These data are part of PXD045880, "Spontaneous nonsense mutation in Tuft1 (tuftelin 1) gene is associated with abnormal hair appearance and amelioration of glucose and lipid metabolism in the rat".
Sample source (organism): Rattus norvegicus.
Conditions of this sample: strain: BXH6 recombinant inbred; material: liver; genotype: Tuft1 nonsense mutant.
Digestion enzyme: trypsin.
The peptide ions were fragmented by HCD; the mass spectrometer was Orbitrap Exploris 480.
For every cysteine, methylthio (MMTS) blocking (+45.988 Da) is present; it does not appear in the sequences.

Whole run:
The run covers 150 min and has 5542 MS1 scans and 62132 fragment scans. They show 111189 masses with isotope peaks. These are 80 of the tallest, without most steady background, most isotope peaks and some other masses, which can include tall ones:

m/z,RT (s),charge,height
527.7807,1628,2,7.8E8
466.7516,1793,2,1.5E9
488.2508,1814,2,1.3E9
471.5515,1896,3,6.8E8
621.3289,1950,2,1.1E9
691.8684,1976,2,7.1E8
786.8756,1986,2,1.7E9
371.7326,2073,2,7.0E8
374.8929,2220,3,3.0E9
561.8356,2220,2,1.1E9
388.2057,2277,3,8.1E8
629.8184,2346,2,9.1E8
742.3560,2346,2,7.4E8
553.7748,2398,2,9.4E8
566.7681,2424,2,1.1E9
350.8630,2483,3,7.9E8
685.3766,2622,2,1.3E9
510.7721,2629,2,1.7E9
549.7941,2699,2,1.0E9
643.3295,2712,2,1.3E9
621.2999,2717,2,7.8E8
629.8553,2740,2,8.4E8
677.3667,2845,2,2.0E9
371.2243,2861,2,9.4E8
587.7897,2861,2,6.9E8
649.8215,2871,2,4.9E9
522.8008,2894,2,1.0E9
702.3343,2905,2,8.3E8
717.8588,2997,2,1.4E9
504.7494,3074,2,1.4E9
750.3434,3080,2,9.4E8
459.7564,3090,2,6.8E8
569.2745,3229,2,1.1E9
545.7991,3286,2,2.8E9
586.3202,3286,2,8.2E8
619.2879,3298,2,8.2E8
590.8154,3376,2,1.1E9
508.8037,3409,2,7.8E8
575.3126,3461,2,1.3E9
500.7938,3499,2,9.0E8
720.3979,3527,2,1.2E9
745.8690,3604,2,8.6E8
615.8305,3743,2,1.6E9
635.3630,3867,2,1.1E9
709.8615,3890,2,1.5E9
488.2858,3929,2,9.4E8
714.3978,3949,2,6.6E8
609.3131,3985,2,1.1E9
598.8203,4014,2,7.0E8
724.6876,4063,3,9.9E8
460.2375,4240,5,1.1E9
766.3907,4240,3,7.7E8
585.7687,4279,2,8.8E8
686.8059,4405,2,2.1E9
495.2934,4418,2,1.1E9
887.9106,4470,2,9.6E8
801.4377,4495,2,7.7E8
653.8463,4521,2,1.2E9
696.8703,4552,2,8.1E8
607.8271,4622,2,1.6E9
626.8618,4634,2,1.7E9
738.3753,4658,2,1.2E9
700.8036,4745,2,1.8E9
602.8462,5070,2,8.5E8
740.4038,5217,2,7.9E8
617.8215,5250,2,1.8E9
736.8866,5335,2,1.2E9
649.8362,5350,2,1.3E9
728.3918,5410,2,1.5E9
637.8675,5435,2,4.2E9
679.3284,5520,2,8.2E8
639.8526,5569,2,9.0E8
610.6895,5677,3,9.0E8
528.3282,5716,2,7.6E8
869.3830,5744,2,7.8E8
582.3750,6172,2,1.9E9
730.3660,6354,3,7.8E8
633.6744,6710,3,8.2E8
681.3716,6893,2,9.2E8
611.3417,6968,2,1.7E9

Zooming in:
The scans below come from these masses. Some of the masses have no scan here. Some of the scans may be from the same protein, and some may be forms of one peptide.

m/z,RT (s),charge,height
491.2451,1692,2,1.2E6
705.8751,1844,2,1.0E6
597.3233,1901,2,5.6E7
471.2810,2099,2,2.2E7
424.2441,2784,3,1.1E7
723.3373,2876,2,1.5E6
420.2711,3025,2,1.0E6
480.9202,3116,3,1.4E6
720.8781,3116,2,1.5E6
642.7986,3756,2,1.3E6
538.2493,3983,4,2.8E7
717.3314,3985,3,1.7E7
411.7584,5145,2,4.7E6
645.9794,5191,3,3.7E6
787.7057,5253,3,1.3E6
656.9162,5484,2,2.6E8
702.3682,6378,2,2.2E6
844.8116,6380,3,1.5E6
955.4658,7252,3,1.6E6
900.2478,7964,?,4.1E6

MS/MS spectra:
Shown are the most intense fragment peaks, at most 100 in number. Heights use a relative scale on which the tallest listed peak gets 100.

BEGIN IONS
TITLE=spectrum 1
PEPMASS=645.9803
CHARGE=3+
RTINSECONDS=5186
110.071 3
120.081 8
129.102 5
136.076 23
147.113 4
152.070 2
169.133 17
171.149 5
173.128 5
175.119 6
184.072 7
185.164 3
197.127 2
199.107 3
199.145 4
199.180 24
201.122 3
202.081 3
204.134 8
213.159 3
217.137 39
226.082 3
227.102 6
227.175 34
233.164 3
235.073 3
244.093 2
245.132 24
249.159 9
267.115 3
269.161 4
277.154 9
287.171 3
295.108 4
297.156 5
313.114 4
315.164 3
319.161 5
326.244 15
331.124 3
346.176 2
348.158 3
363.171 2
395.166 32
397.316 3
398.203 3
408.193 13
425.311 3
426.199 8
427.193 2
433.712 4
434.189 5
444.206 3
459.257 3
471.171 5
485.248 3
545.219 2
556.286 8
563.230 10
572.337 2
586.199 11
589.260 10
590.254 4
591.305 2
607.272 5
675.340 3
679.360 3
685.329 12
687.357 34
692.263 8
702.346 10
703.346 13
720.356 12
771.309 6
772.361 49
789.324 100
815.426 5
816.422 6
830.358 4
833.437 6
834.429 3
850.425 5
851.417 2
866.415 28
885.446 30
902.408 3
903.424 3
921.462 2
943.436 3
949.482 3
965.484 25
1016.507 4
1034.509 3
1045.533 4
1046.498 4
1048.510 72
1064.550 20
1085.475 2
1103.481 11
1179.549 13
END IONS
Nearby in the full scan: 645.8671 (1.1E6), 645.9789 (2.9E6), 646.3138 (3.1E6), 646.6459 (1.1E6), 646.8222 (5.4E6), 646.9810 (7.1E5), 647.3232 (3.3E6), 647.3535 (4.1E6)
Proposed sequence: ENSIYLIGGSIPEEDDGK
Chance of being right: 99%
Other possibilities: none found
Source protein: Omega-amidase NIT2 (Nit2, Q497B0)
Ion assignments:
y1 147.113
y2 204.134
y3 319.161
y4 434.189
y5 563.230
y7 789.324
y7++ 395.166
y8 902.408
y11 1103.481
b2 244.093
b3 331.124
b4 444.206
b5 607.272
b6 720.356
b7 833.437
b10 1034.509
y1-H2O 129.102
y5-H2O 545.219
y7-H2O 771.309
y11-H2O 1085.475
b2-H2O 226.082
b3-H2O 313.114
b4-H2O 426.199
b5-H2O 589.260
b6-H2O 702.346
b7-H2O 815.426
b10-H2O 1016.507
GGS-H2O internal 184.072
GGS internal 202.081
NSI-H2O internal 297.156
NSI internal 315.164
PEED internal 471.171
PEEDD internal 586.199
imm Y 136.076
Likely also present: IMYLSEAYFR, 2+, precursor 646.82. Ions: y1 175.119, b2 245.132, b3 408.193, y3 485.248, y4 556.286, y5 685.329, y6 772.361, y7 885.446, y8 1048.510, y9 1179.549

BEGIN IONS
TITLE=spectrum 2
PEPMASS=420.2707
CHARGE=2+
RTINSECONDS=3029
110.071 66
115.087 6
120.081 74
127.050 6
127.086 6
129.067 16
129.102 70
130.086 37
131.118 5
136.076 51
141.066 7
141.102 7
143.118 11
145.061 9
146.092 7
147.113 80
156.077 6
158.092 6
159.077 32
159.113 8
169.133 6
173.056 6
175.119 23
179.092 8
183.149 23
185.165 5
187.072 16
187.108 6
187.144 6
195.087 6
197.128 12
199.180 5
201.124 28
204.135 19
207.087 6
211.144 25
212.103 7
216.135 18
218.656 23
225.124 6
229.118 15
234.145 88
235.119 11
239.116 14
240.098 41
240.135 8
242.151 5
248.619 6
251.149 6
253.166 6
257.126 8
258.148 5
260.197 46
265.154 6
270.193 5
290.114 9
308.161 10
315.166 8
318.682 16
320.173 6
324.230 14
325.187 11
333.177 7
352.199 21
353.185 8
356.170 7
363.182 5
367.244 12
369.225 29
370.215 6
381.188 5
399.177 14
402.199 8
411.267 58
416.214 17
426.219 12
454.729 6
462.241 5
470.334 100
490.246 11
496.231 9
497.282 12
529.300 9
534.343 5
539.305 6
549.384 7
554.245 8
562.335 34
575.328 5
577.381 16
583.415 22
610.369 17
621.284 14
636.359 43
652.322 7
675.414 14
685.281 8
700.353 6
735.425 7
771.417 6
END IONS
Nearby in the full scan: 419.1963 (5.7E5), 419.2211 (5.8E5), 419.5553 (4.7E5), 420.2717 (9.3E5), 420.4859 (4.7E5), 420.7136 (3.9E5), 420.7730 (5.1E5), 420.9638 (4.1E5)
Proposed sequence: QQIPILK
Chance of being right: 90%
Other possibilities: none found
Source protein: Omega-amidase NIT2 (Nit2, Q497B0)
Ion assignments:
y1 147.113
y2 260.197
y4 470.334
y5 583.415
b2 257.126
b3 370.215
y1-H2O 129.102
y1-NH3 130.086
b2-H2O 239.116
b2-NH3 240.098
b3-H2O 352.199
b3-NH3 353.185
b5-H2O 562.335
b6-H2O 675.414
prec-H2O++ 411.267
IPI internal 324.230

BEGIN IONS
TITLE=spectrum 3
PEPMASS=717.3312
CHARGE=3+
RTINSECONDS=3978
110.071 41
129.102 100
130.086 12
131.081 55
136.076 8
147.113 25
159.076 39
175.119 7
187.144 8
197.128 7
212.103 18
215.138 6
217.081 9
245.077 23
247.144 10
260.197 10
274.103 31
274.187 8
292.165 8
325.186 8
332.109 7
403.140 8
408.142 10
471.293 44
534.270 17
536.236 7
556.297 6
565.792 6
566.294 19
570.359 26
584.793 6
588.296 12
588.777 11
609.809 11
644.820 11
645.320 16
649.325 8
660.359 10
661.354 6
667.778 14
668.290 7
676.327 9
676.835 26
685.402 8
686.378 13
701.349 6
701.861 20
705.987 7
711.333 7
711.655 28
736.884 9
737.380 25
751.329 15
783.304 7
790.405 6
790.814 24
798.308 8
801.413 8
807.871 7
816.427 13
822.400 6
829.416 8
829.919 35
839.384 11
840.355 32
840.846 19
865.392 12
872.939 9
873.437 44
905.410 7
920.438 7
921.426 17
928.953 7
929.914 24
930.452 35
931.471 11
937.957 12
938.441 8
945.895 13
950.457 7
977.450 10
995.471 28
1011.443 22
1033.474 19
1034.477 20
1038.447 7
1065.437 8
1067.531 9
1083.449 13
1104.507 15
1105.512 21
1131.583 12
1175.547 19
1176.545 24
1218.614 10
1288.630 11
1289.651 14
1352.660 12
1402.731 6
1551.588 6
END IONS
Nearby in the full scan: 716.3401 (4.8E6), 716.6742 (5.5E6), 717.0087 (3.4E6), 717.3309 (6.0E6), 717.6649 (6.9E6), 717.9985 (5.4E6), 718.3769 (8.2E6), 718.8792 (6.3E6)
Proposed sequence: KYEDICPSTHNMDVPNIK
Chance of being right: 99%
Other possibilities: none found
Source protein: Eukaryotic translation initiation factor 5A-1 (Eif5a, Q3T1J1)
Ion assignments:
y1 147.113
y2 260.197
y4 471.293
y5 570.359
y7 816.427
y9 1067.531
y9++ 534.270
y10++ 584.793
y12 1352.660
y12++ 676.835
y13++ 751.329
y14++ 807.871
y15++ 865.392
y16++ 929.914
y17++ 1011.443
b2 292.165
b4 536.236
b5 649.325
b6 798.308
b9 1083.449
b11++ 667.778
b13++ 790.814
b14++ 840.355
b16++ 945.895
y1-H2O 129.102
y1-NH3 130.086
b9-H2O 1065.437
prec-H2O+++ 711.333
prec-NH3+++ 711.655
PNI internal 325.186
YED internal 408.142
imm H 110.071
imm Y 136.076
Likely also present: SADESGQALLAAGHYASDEVR, 3+, precursor 716.34. Ions: b2 159.076, y1 175.119, b3 274.103, y2 274.187, y6 676.327, y7 839.384, y9 1033.474, y10 1104.507, y11 1175.547, y12 1288.630

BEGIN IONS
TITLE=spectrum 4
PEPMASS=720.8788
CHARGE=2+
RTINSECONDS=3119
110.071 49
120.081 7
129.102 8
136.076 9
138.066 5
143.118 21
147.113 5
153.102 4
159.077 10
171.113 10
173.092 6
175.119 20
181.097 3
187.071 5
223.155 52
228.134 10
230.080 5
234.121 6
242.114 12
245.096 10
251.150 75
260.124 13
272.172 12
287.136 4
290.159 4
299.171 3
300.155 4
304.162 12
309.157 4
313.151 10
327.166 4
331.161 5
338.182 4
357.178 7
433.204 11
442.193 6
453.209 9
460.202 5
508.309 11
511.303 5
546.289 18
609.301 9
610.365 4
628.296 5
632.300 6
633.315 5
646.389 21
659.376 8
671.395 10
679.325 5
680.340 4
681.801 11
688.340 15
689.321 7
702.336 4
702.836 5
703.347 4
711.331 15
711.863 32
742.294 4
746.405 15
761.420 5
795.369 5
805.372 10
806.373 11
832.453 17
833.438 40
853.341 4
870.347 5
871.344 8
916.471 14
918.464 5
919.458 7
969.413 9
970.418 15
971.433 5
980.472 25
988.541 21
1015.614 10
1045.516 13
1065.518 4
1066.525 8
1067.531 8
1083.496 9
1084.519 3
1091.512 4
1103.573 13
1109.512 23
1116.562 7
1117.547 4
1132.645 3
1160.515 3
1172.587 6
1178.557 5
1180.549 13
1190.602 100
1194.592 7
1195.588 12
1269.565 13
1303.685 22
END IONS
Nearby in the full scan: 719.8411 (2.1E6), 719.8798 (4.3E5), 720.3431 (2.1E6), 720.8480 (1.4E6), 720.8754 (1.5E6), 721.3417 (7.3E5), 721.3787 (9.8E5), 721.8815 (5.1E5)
Proposed sequence: HLSDGVADSGLTLR
Chance of being right: 99%
Other possibilities: none found
Source protein: Mitochondrial Rho GTPase (Rhot1, A1L1L6)
Ion assignments:
y1 175.119
y6 646.389
y7 761.420
y8 832.453
y10 988.541
y11 1103.573
y12 1190.602
y13 1303.685
b2 251.150
b3 338.182
b4 453.209
b6 609.301
b7 680.340
b8 795.369
y12-H2O 1172.587
a2 223.155
prec-H2O++ 711.863
imm H 110.071
Likely also present: AVGEIVQDYDSDK, 2+, precursor 719.84. Ions: y1 147.113, b2 171.113, b3 228.134, b4 357.178, y6 742.294, y7 870.347, y8 969.413

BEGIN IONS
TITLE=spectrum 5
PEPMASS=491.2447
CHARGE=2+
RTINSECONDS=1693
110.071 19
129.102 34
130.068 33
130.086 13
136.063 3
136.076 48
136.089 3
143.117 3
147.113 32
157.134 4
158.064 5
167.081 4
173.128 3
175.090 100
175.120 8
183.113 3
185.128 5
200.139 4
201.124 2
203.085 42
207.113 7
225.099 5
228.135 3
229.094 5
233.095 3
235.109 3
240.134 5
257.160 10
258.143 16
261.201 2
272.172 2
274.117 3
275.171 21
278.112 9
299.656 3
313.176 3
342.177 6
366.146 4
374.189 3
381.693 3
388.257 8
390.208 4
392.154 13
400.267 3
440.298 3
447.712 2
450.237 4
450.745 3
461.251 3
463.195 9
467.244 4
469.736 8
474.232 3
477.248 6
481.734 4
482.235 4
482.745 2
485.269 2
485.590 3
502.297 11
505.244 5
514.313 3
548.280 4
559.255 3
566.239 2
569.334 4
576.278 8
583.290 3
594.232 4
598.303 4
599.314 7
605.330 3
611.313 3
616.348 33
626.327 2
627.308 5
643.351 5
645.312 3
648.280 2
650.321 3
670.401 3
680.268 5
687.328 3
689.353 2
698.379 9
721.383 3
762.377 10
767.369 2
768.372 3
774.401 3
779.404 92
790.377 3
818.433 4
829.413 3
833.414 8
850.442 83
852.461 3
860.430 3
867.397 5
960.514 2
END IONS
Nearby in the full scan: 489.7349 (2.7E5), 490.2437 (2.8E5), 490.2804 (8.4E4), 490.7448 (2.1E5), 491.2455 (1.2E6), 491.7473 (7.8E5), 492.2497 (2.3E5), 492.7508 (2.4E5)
Proposed sequence: MAYNNIQK
Chance of being right: 99%
Other possibilities: none found
Source protein: Torsin-1A-interacting protein 1 (Tor1aip1, Q5PQX1)
Ion assignments:
y1 147.113
y2 275.171
y3 388.257
y4 502.297
y6 779.404
y6++ 390.208
y7 850.442
b2 203.085
b3 366.146
b5 594.232
y1-H2O 129.102
y1-NH3 130.086
y2-H2O 257.160
y2-NH3 258.143
y4-NH3 485.269
y5-NH3 599.314
y6-NH3 762.377
y6-NH3++ 381.693
y7-NH3 833.414
a2 175.090
a5 566.239
prec-H2O++ 482.235
NI-CO internal 200.139
AY-CO internal 207.113
NI internal 228.135
NN internal 229.094
AY internal 235.109
YN internal 278.112
NNI internal 342.177
YNN internal 392.154
AYNN internal 463.195
imm Y 136.076

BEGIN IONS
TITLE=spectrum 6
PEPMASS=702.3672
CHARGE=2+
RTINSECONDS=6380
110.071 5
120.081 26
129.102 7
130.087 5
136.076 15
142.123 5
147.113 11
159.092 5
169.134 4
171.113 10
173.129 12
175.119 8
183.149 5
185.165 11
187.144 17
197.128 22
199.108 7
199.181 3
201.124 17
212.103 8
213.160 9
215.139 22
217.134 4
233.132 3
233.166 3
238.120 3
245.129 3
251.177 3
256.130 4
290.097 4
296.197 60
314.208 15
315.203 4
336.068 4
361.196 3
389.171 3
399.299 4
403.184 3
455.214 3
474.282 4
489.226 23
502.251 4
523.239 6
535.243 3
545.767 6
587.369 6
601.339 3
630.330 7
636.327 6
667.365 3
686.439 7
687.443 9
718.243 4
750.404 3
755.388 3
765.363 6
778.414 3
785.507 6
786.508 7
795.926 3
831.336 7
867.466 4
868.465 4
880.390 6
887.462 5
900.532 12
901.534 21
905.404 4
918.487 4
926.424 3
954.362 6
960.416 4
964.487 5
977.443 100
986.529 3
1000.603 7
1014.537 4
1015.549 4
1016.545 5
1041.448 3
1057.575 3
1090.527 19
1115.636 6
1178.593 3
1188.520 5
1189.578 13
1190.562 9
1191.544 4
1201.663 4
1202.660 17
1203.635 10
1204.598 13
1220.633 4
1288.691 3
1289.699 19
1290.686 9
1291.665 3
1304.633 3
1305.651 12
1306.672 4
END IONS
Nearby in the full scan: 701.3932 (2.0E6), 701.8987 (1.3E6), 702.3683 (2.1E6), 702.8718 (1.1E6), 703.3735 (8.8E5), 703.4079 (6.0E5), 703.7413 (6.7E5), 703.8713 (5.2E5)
Proposed sequence: LTVLPDELCNLK
Chance of being right: 99%
Other possibilities: none found
Source protein: Leucine-rich repeat-containing protein 57 (Lrrc57, Q5FVI3)
Ion assignments:
y1 147.113
y4 523.239
y5 636.327
y6 765.363
y7 880.390
y8 977.443
y8++ 489.226
y9 1090.527
y9++ 545.767
b2 215.139
b3 314.208
y1-H2O 129.102
y1-NH3 130.087
y8-NH3 960.416
b2-H2O 197.128
b3-H2O 296.197
b7-H2O 750.404
a2 187.144
LPDE internal 455.214

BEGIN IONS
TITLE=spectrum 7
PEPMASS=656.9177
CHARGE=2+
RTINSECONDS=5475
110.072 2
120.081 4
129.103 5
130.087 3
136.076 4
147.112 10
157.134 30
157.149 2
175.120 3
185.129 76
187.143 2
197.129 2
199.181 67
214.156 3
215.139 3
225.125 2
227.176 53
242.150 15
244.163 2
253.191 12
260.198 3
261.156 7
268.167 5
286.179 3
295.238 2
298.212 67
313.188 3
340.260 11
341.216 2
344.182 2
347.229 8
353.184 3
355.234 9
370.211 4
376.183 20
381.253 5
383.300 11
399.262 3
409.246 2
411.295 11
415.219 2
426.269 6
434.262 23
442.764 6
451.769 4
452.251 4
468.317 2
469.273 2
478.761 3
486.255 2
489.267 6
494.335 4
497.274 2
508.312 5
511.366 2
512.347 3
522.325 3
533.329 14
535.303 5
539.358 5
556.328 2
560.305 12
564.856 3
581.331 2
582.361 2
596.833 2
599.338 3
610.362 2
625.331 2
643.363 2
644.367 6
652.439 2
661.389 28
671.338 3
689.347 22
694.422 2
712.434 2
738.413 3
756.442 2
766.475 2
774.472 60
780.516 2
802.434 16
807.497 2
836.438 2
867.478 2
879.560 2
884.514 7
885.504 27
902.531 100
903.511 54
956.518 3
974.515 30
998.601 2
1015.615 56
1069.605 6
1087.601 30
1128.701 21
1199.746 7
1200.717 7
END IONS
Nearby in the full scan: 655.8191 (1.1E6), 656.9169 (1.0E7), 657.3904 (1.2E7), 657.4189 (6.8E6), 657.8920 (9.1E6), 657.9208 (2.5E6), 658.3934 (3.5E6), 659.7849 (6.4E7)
Proposed sequence: LALIQLQVSSIK
Chance of being right: 99%
Other possibilities: none found
Source protein: Omega-amidase NIT2 (Nit2, Q497B0)
Ion assignments:
y1 147.112
y2 260.198
y3 347.229
y4 434.262
y5 533.329
y6 661.389
y7 774.472
y8 902.531
y8++ 451.769
y9 1015.615
y9++ 508.312
y10 1128.701
y10++ 564.856
y11 1199.746
b2 185.129
b3 298.212
b4 411.295
b5 539.358
b6 652.439
b8 879.560
y1-H2O 129.103
y1-NH3 130.087
y6-NH3 644.367
y8-H2O 884.514
y8-NH3 885.504
y8-H2O++ 442.764
b5-NH3 522.325
a2 157.134
a4 383.300
LI-CO internal 199.181
IQ-CO internal 214.156
LI internal 227.176
IQ internal 242.150
LQV internal 341.216
LIQ internal 355.234
QLQ internal 370.211
ALIQ internal 426.269
LIQL internal 468.317

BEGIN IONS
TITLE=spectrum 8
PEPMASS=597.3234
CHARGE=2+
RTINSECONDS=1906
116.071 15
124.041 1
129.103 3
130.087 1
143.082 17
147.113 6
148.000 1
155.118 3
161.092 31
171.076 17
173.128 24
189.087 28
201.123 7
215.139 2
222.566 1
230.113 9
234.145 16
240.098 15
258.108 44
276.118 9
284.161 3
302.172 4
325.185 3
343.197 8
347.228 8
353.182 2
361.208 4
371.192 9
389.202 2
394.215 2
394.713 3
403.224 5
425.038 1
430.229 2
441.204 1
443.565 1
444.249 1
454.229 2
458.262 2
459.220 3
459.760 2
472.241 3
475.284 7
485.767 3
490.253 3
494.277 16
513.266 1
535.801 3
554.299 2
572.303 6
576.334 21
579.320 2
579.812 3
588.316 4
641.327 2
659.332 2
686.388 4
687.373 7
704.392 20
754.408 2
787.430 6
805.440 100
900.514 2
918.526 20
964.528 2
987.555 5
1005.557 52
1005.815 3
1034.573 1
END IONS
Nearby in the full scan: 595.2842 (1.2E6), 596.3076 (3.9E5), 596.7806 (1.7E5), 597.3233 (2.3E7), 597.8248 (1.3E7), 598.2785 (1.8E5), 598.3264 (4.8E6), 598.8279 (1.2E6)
Proposed sequence: STSITQTQLSK
Chance of being right: 99%
Other possibilities: none found
Source protein: NADH-ubiquinone oxidoreductase chain 5 (Mt-nd5, P11661)
Ion assignments:
y1 147.113
y2 234.145
y3 347.228
y4 475.284
y5 576.334
y6 704.392
y7 805.440
y7++ 403.224
y8 918.526
y9 1005.557
b2 189.087
b3 276.118
b4 389.202
b5 490.253
y1-H2O 129.103
y1-NH3 130.087
y4-NH3 458.262
y6-H2O 686.388
y6-NH3 687.373
y7-H2O 787.430
y7-H2O++ 394.215
y7-NH3++ 394.713
y8-H2O 900.514
y9-H2O 987.555
y9-H2O++ 494.277
b2-H2O 171.076
b3-H2O 258.108
b4-H2O 371.192
b5-H2O 472.241
a2 161.092
a4 361.208
prec-H2O++ 588.316
SI-CO internal 173.128
SI internal 201.123
IT internal 215.139
TQ internal 230.113
TSI-H2O internal 284.161
TSI internal 302.172
ITQ-H2O internal 325.185
ITQ internal 343.197
SITQ internal 430.229
TQTQ internal 459.220

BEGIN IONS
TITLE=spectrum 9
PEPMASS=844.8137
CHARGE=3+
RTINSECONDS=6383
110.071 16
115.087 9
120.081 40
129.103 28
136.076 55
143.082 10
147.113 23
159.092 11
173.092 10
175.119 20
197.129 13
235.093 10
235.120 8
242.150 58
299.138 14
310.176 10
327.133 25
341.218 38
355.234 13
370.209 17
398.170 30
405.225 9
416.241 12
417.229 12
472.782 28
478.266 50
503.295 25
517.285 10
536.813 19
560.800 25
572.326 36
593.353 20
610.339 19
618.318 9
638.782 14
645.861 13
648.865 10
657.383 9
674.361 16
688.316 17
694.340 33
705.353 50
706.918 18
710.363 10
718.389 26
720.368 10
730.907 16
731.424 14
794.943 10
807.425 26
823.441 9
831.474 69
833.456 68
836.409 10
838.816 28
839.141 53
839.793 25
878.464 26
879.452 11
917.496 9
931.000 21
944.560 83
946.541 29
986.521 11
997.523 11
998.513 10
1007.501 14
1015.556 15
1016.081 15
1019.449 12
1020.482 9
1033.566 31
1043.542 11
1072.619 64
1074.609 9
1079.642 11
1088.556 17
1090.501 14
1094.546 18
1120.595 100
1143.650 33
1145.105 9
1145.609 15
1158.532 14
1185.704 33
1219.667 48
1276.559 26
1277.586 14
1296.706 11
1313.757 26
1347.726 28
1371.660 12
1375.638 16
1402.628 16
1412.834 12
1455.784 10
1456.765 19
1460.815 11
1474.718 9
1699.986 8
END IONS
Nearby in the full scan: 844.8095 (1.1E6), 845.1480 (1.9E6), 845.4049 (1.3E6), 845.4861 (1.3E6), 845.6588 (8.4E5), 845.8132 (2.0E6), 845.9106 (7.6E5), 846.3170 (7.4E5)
Proposed sequence: [+42.0106]-STFRLALIQLQVSSIKSDNITR
Chance of being right: 99%
Other possibilities: none found
Source protein: Omega-amidase NIT2 (Nit2, Q497B0)
Ion assignments:
y1 175.119
y4 503.295
y5 618.318
y6 705.353
y7 833.456
y7++ 417.229
y8 946.541
y9 1033.566
y9++ 517.285
y10 1120.595
y10++ 560.800
y11 1219.667
y11++ 610.339
y12 1347.726
y12++ 674.361
y13 1460.815
y13++ 730.907
y14++ 794.943
b6 718.389
b7 831.474
b7++ 416.241
b8 944.560
b8++ 472.782
b9 1072.619
b9++ 536.813
b10 1185.704
b10++ 593.353
b11 1313.757
b11++ 657.383
b12 1412.834
b12++ 706.918
b15 1699.986
b18++ 1015.556
b11-NH3++ 648.865
prec-H2O+++ 838.816
prec-NH3+++ 839.141
IQ internal 242.150
LQV internal 341.218
LIQ internal 355.234
QLQ internal 370.209
TFR internal 405.225
imm F 120.081

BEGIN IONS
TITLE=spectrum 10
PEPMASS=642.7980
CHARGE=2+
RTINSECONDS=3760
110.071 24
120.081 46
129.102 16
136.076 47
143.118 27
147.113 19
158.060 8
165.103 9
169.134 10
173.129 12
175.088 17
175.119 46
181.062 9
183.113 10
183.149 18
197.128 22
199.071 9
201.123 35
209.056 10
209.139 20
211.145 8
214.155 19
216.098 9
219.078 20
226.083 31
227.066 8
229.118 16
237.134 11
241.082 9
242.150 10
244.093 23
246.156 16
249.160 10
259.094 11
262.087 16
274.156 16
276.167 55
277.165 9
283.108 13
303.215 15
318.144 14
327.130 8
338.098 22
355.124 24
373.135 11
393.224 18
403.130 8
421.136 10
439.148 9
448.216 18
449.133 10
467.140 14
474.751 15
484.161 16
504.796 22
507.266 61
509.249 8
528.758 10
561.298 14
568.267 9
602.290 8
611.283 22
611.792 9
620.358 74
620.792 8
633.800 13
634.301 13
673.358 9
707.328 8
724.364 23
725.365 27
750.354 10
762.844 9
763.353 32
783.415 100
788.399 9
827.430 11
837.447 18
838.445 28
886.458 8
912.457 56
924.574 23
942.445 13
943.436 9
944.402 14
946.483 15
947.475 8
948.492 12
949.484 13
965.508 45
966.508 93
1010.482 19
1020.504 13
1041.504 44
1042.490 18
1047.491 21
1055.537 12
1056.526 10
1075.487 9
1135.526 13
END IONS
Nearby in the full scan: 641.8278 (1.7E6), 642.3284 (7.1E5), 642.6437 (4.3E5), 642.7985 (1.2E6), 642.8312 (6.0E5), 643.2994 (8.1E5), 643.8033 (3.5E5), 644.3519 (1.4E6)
Proposed sequence: ENEEYLNFAR
Chance of being right: 99%
Other possibilities: none found
Source protein: NADPH oxidase 2 (Cybb, A0A9K3Y6N7)
Ion assignments:
y1 175.119
y2 246.156
y3 393.224
y4 507.266
y5 620.358
y6 783.415
y7 912.457
y8 1041.504
b2 244.093
b3 373.135
y7-NH3++ 448.216
b2-H2O 226.083
b2-NH3 227.066
b3-H2O 355.124
a2 216.098
imm F 120.081
imm Y 136.076

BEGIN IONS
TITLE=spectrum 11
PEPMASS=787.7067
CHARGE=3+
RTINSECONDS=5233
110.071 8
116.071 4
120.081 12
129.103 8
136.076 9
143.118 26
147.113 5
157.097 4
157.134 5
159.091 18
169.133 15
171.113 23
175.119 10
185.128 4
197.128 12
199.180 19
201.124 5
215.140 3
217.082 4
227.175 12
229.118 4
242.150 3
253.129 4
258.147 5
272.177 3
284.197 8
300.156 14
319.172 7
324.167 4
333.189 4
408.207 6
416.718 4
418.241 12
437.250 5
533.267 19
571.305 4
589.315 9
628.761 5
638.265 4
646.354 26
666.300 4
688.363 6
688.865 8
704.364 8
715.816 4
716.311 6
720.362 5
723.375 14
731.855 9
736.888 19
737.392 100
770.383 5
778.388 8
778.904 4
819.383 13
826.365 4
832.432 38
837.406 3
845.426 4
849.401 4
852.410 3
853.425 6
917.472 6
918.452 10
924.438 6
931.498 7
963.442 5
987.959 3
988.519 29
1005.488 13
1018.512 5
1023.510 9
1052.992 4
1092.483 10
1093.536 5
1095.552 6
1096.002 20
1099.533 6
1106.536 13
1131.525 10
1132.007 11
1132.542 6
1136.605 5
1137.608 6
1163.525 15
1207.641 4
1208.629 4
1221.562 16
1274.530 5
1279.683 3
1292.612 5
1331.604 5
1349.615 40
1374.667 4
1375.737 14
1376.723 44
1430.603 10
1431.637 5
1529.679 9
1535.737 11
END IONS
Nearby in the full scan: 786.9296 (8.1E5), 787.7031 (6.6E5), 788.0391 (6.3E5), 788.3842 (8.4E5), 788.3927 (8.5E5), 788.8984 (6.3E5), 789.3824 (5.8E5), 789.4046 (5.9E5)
Proposed sequence: VASEQSSHPTCTVGVWIDVGSR
Chance of being right: 99%
Other possibilities: none found
Source protein: Cytochrome b-c1 complex subunit 1, mitochondrial (Uqcrc1, Q68FY0)
Ion assignments:
y1 175.119
y3 319.172
y4 418.241
y5 533.267
y6 646.354
y7 832.432
y7++ 416.718
y8 931.498
y9 988.519
y14 1535.737
y18++ 987.959
y20++ 1096.002
y21++ 1131.525
b2 171.113
b3 258.147
b8 826.365
b12 1274.530
b14 1430.603
b14++ 715.816
b15 1529.679
y7-NH3++ 408.207
b12-H2O++ 628.761
b18-H2O++ 963.442
a2 143.118
imm H 110.071
imm W 159.091

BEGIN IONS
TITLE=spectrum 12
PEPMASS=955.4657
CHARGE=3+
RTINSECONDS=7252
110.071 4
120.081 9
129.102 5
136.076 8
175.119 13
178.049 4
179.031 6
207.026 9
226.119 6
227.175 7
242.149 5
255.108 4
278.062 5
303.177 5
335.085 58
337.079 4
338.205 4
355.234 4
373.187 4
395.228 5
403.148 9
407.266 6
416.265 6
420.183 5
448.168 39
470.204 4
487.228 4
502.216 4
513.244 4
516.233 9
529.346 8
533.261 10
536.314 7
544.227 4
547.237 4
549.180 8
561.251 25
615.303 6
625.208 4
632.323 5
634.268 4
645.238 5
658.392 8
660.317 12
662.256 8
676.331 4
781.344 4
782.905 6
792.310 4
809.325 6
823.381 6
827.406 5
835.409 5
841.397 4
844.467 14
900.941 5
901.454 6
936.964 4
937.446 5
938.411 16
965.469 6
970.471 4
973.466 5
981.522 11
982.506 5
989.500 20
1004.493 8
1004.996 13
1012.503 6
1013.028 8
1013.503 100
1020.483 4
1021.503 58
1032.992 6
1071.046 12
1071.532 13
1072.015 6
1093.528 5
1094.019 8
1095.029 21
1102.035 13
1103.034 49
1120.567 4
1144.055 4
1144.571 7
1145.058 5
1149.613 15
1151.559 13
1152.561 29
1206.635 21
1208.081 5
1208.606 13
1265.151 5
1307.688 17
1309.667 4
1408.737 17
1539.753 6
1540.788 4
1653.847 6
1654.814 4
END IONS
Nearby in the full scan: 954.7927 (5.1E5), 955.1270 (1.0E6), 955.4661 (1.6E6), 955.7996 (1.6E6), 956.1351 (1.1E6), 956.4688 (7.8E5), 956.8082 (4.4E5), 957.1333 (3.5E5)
Proposed sequence: GCQLLVYPGAFNM[+15.9949]TTGPAHWELLQR
Chance of being right: 95%
Other possibilities: none found
Source protein: Omega-amidase NIT2 (Nit2, Q497B0)
Ion assignments:
y1 175.119
y2 303.177
y3 416.265
y4 529.346
y5 658.392
y6 844.467
y7 981.522
y9 1149.613
y10 1206.635
y11 1307.688
y12 1408.737
y14++ 835.409
y18++ 1021.503
y19++ 1103.034
y20++ 1152.561
b2 207.026
b3 335.085
b4 448.168
b5 561.251
b6 660.317
b7 823.381
y18-CH4SO++ 989.500
y18-H2O++ 1012.503
y19-H2O++ 1094.019
y20-CH4SO++ 1120.567
y20-NH3++ 1144.055
b5-NH3 544.227
a2 179.031
a5 533.261
a6 632.323
PGA internal 226.119
LL internal 227.175
QL internal 242.149
CQ internal 278.062
QLL internal 355.234
PGAF internal 373.187
PGAFN internal 487.228
PGAFNM[+15.9949] internal 634.268
imm H 110.071
imm F 120.081
imm Y 136.076

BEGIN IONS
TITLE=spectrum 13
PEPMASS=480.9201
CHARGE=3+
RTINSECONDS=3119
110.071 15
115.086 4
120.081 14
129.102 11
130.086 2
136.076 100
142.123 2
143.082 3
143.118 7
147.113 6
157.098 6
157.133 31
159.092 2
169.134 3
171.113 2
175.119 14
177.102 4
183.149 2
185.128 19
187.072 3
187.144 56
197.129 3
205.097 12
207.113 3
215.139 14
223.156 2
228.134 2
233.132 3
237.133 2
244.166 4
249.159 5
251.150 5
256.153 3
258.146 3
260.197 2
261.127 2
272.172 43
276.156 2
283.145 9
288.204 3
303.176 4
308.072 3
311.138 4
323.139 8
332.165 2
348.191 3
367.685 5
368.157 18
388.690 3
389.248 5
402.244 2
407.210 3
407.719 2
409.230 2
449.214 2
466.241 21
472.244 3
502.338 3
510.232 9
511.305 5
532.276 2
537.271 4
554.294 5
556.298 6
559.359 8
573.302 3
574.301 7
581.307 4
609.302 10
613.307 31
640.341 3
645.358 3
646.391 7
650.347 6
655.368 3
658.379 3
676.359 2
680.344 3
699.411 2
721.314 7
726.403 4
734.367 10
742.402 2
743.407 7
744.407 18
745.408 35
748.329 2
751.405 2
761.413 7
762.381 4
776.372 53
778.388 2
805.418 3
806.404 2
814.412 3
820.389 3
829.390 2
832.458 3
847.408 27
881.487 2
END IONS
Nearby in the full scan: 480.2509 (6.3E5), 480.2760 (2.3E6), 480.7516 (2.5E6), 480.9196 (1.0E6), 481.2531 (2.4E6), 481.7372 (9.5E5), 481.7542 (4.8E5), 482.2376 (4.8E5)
Same neutral mass as scan 4, in a different charge state and at about the same time. The peaks in common include that scan's b2, b6, b7, y1, y6, y7 and y8.
Proposed sequence: HLSDGVADSGLTLR
Chance of being right: 90%
Other possibilities: none found
Source protein: Mitochondrial Rho GTPase (Rhot1, A1L1L6)
Ion assignments:
y1 175.119
y2 288.204
y3 389.248
y4 502.338
y5 559.359
y6 646.391
y7 761.413
y8 832.458
b2 251.150
b5 510.232
b6 609.302
b7 680.344
y7-H2O 743.407
y8-H2O++ 407.719
a2 223.156
a6 581.307
imm H 110.071

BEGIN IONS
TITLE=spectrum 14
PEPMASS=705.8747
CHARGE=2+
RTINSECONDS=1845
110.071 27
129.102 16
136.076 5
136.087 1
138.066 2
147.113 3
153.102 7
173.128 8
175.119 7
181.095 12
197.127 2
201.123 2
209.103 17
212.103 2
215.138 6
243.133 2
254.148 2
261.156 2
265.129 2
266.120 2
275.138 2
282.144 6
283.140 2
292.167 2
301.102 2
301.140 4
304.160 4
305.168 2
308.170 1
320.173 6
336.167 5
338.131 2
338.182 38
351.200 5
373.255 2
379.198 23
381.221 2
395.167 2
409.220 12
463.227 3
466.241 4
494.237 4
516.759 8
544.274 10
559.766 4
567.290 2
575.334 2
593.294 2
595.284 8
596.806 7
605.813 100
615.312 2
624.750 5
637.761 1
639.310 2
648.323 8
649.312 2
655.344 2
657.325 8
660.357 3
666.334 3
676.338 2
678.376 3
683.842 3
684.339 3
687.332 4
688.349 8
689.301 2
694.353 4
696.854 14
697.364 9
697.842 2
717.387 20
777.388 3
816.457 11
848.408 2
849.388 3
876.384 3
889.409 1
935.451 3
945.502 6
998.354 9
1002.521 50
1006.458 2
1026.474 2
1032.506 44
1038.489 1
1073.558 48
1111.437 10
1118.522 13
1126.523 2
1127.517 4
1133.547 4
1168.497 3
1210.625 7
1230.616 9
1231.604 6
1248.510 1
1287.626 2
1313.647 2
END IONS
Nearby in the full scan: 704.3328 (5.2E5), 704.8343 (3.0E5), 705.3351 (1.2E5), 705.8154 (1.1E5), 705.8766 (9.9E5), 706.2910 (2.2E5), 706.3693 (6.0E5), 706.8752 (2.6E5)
Proposed sequence: TVHAGEVGSAEVVR
Chance of being right: 99%
Other possibilities: none found
Source protein: Adenosine deaminase (Ada, Q920P6)
Ion assignments:
y1 175.119
y3 373.255
y6 660.357
y7 717.387
y8 816.457
y9 945.502
y10 1002.521
y11 1073.558
y12 1210.625
y12++ 605.813
y13++ 655.344
b2 201.123
b3 338.182
b4 409.220
b5 466.241
b6 595.284
b7 694.353
b11 1038.489
y12-H2O++ 596.806
b3-H2O 320.173
b7-H2O 676.338
a2 173.128
a6 567.290
prec-NH3++ 697.364
HA internal 209.103
VHA internal 308.170
HAGE internal 395.167
imm H 110.071

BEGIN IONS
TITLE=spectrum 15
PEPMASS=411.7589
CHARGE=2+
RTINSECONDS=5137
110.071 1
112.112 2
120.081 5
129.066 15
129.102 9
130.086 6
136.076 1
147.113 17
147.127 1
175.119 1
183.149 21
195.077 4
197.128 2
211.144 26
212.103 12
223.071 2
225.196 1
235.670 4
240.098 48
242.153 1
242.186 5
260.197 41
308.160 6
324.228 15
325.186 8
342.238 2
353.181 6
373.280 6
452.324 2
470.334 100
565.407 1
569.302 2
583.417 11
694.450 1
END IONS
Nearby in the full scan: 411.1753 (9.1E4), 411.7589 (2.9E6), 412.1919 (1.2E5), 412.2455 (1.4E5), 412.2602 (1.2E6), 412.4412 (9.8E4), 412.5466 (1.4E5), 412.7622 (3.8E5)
Compared with scan 2, the neutral mass is about 17.02 Da lighter. The peaks in common include scan 2's y1, y2, y4 and y5. Moved by the same mass: that scan's b2 to 240.098, b3 to 353.181.
Proposed sequence: [-17.0265]-QQIPILK
Chance of being right: 99%
Other possibilities: none found
Source protein: Omega-amidase NIT2 (Nit2, Q497B0)
Ion assignments:
y1 147.113
y2 260.197
y3 373.280
y4 470.334
y4++ 235.670
y5 583.417
b2 240.098
b3 353.181
y1-H2O 129.102
y1-NH3 130.086
y2-H2O 242.186
y4-H2O 452.324
y6-NH3 694.450
b2-NH3 223.071
a2 212.103
a3 325.186
IP-CO internal 183.149
IP internal 211.144
IPI internal 324.228

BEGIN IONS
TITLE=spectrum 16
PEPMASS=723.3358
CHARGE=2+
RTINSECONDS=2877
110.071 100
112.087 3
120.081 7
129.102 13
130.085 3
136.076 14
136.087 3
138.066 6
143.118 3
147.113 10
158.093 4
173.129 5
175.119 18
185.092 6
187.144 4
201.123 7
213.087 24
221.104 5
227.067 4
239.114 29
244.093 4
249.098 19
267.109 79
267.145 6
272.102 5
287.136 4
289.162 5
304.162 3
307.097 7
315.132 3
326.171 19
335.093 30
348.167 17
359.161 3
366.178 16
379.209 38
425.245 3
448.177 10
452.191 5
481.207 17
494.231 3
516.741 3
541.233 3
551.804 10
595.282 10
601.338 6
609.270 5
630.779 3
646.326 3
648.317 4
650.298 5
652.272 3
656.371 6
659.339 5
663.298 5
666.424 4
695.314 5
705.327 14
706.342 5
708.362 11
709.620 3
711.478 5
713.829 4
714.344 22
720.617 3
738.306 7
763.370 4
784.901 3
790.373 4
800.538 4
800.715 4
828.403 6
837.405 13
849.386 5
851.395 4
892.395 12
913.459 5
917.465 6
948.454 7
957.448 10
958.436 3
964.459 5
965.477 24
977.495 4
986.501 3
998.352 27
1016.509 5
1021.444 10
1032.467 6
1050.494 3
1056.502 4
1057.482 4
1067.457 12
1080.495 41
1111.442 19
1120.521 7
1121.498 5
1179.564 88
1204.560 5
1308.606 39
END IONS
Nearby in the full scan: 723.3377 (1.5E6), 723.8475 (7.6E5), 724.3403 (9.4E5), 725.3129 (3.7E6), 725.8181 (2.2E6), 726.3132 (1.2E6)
Proposed sequence: HEVDQELTDGFR
Chance of being right: 99%
Other possibilities: none found
Source protein: Torsin-1A-interacting protein 1 (Tor1aip1, Q5PQX1)
Ion assignments:
y1 175.119
y3 379.209
y4 494.231
y5 595.282
y6 708.362
y7 837.405
y8 965.477
y9 1080.495
y10 1179.564
y11 1308.606
b2 267.109
b3 366.178
b4 481.207
b5 609.270
b6 738.306
b7 851.395
b9 1067.457
y1-NH3 158.093
y8-NH3 948.454
b2-H2O 249.098
b3-H2O 348.167
a2 239.114
prec-H2O++ 714.344
DQ internal 244.093
imm H 110.071
imm R-NH3 112.087
imm F 120.081

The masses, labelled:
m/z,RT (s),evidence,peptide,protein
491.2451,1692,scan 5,MAYNNIQK,Tor1aip1
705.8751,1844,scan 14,TVHAGEVGSAEVVR,Ada
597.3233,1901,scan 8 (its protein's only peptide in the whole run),STSITQTQLSK,Mt-nd5 (rests on one peptide)
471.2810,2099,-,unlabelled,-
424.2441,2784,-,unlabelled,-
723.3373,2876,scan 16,HEVDQELTDGFR,Tor1aip1
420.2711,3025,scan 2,QQIPILK,Nit2
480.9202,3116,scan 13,HLSDGVADSGLTLR,Rhot1
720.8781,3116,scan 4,HLSDGVADSGLTLR,Rhot1
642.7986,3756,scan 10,ENEEYLNFAR,Cybb
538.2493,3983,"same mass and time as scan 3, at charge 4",KYEDICPSTHNMDVPNIK,Eif5a
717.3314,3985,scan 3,KYEDICPSTHNMDVPNIK,Eif5a
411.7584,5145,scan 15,[-17.0265]-QQIPILK,Nit2
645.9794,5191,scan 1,ENSIYLIGGSIPEEDDGK,Nit2
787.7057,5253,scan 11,VASEQSSHPTCTVGVWIDVGSR,Uqcrc1
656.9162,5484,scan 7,LALIQLQVSSIK,Nit2
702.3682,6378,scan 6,LTVLPDELCNLK,Lrrc57
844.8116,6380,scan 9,[+42.0106]-STFRLALIQLQVSSIKSDNITR,Nit2
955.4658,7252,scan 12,GCQLLVYPGAFNM[+15.9949]TTGPAHWELLQR,Nit2
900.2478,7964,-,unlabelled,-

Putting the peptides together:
- Scans 1, 2, 7, 9, 12 and 15: 5 peptides of Omega-amidase NIT2 (Nit2, Q497B0). These scans cover residues 2-23, 75-92, 169-193 and 256-262 of its 276 residues.
- Scans 5 and 16: 2 peptides of Torsin-1A-interacting protein 1 (Tor1aip1, Q5PQX1). These scans cover residues 302-309 and 459-470 of its 583 residues.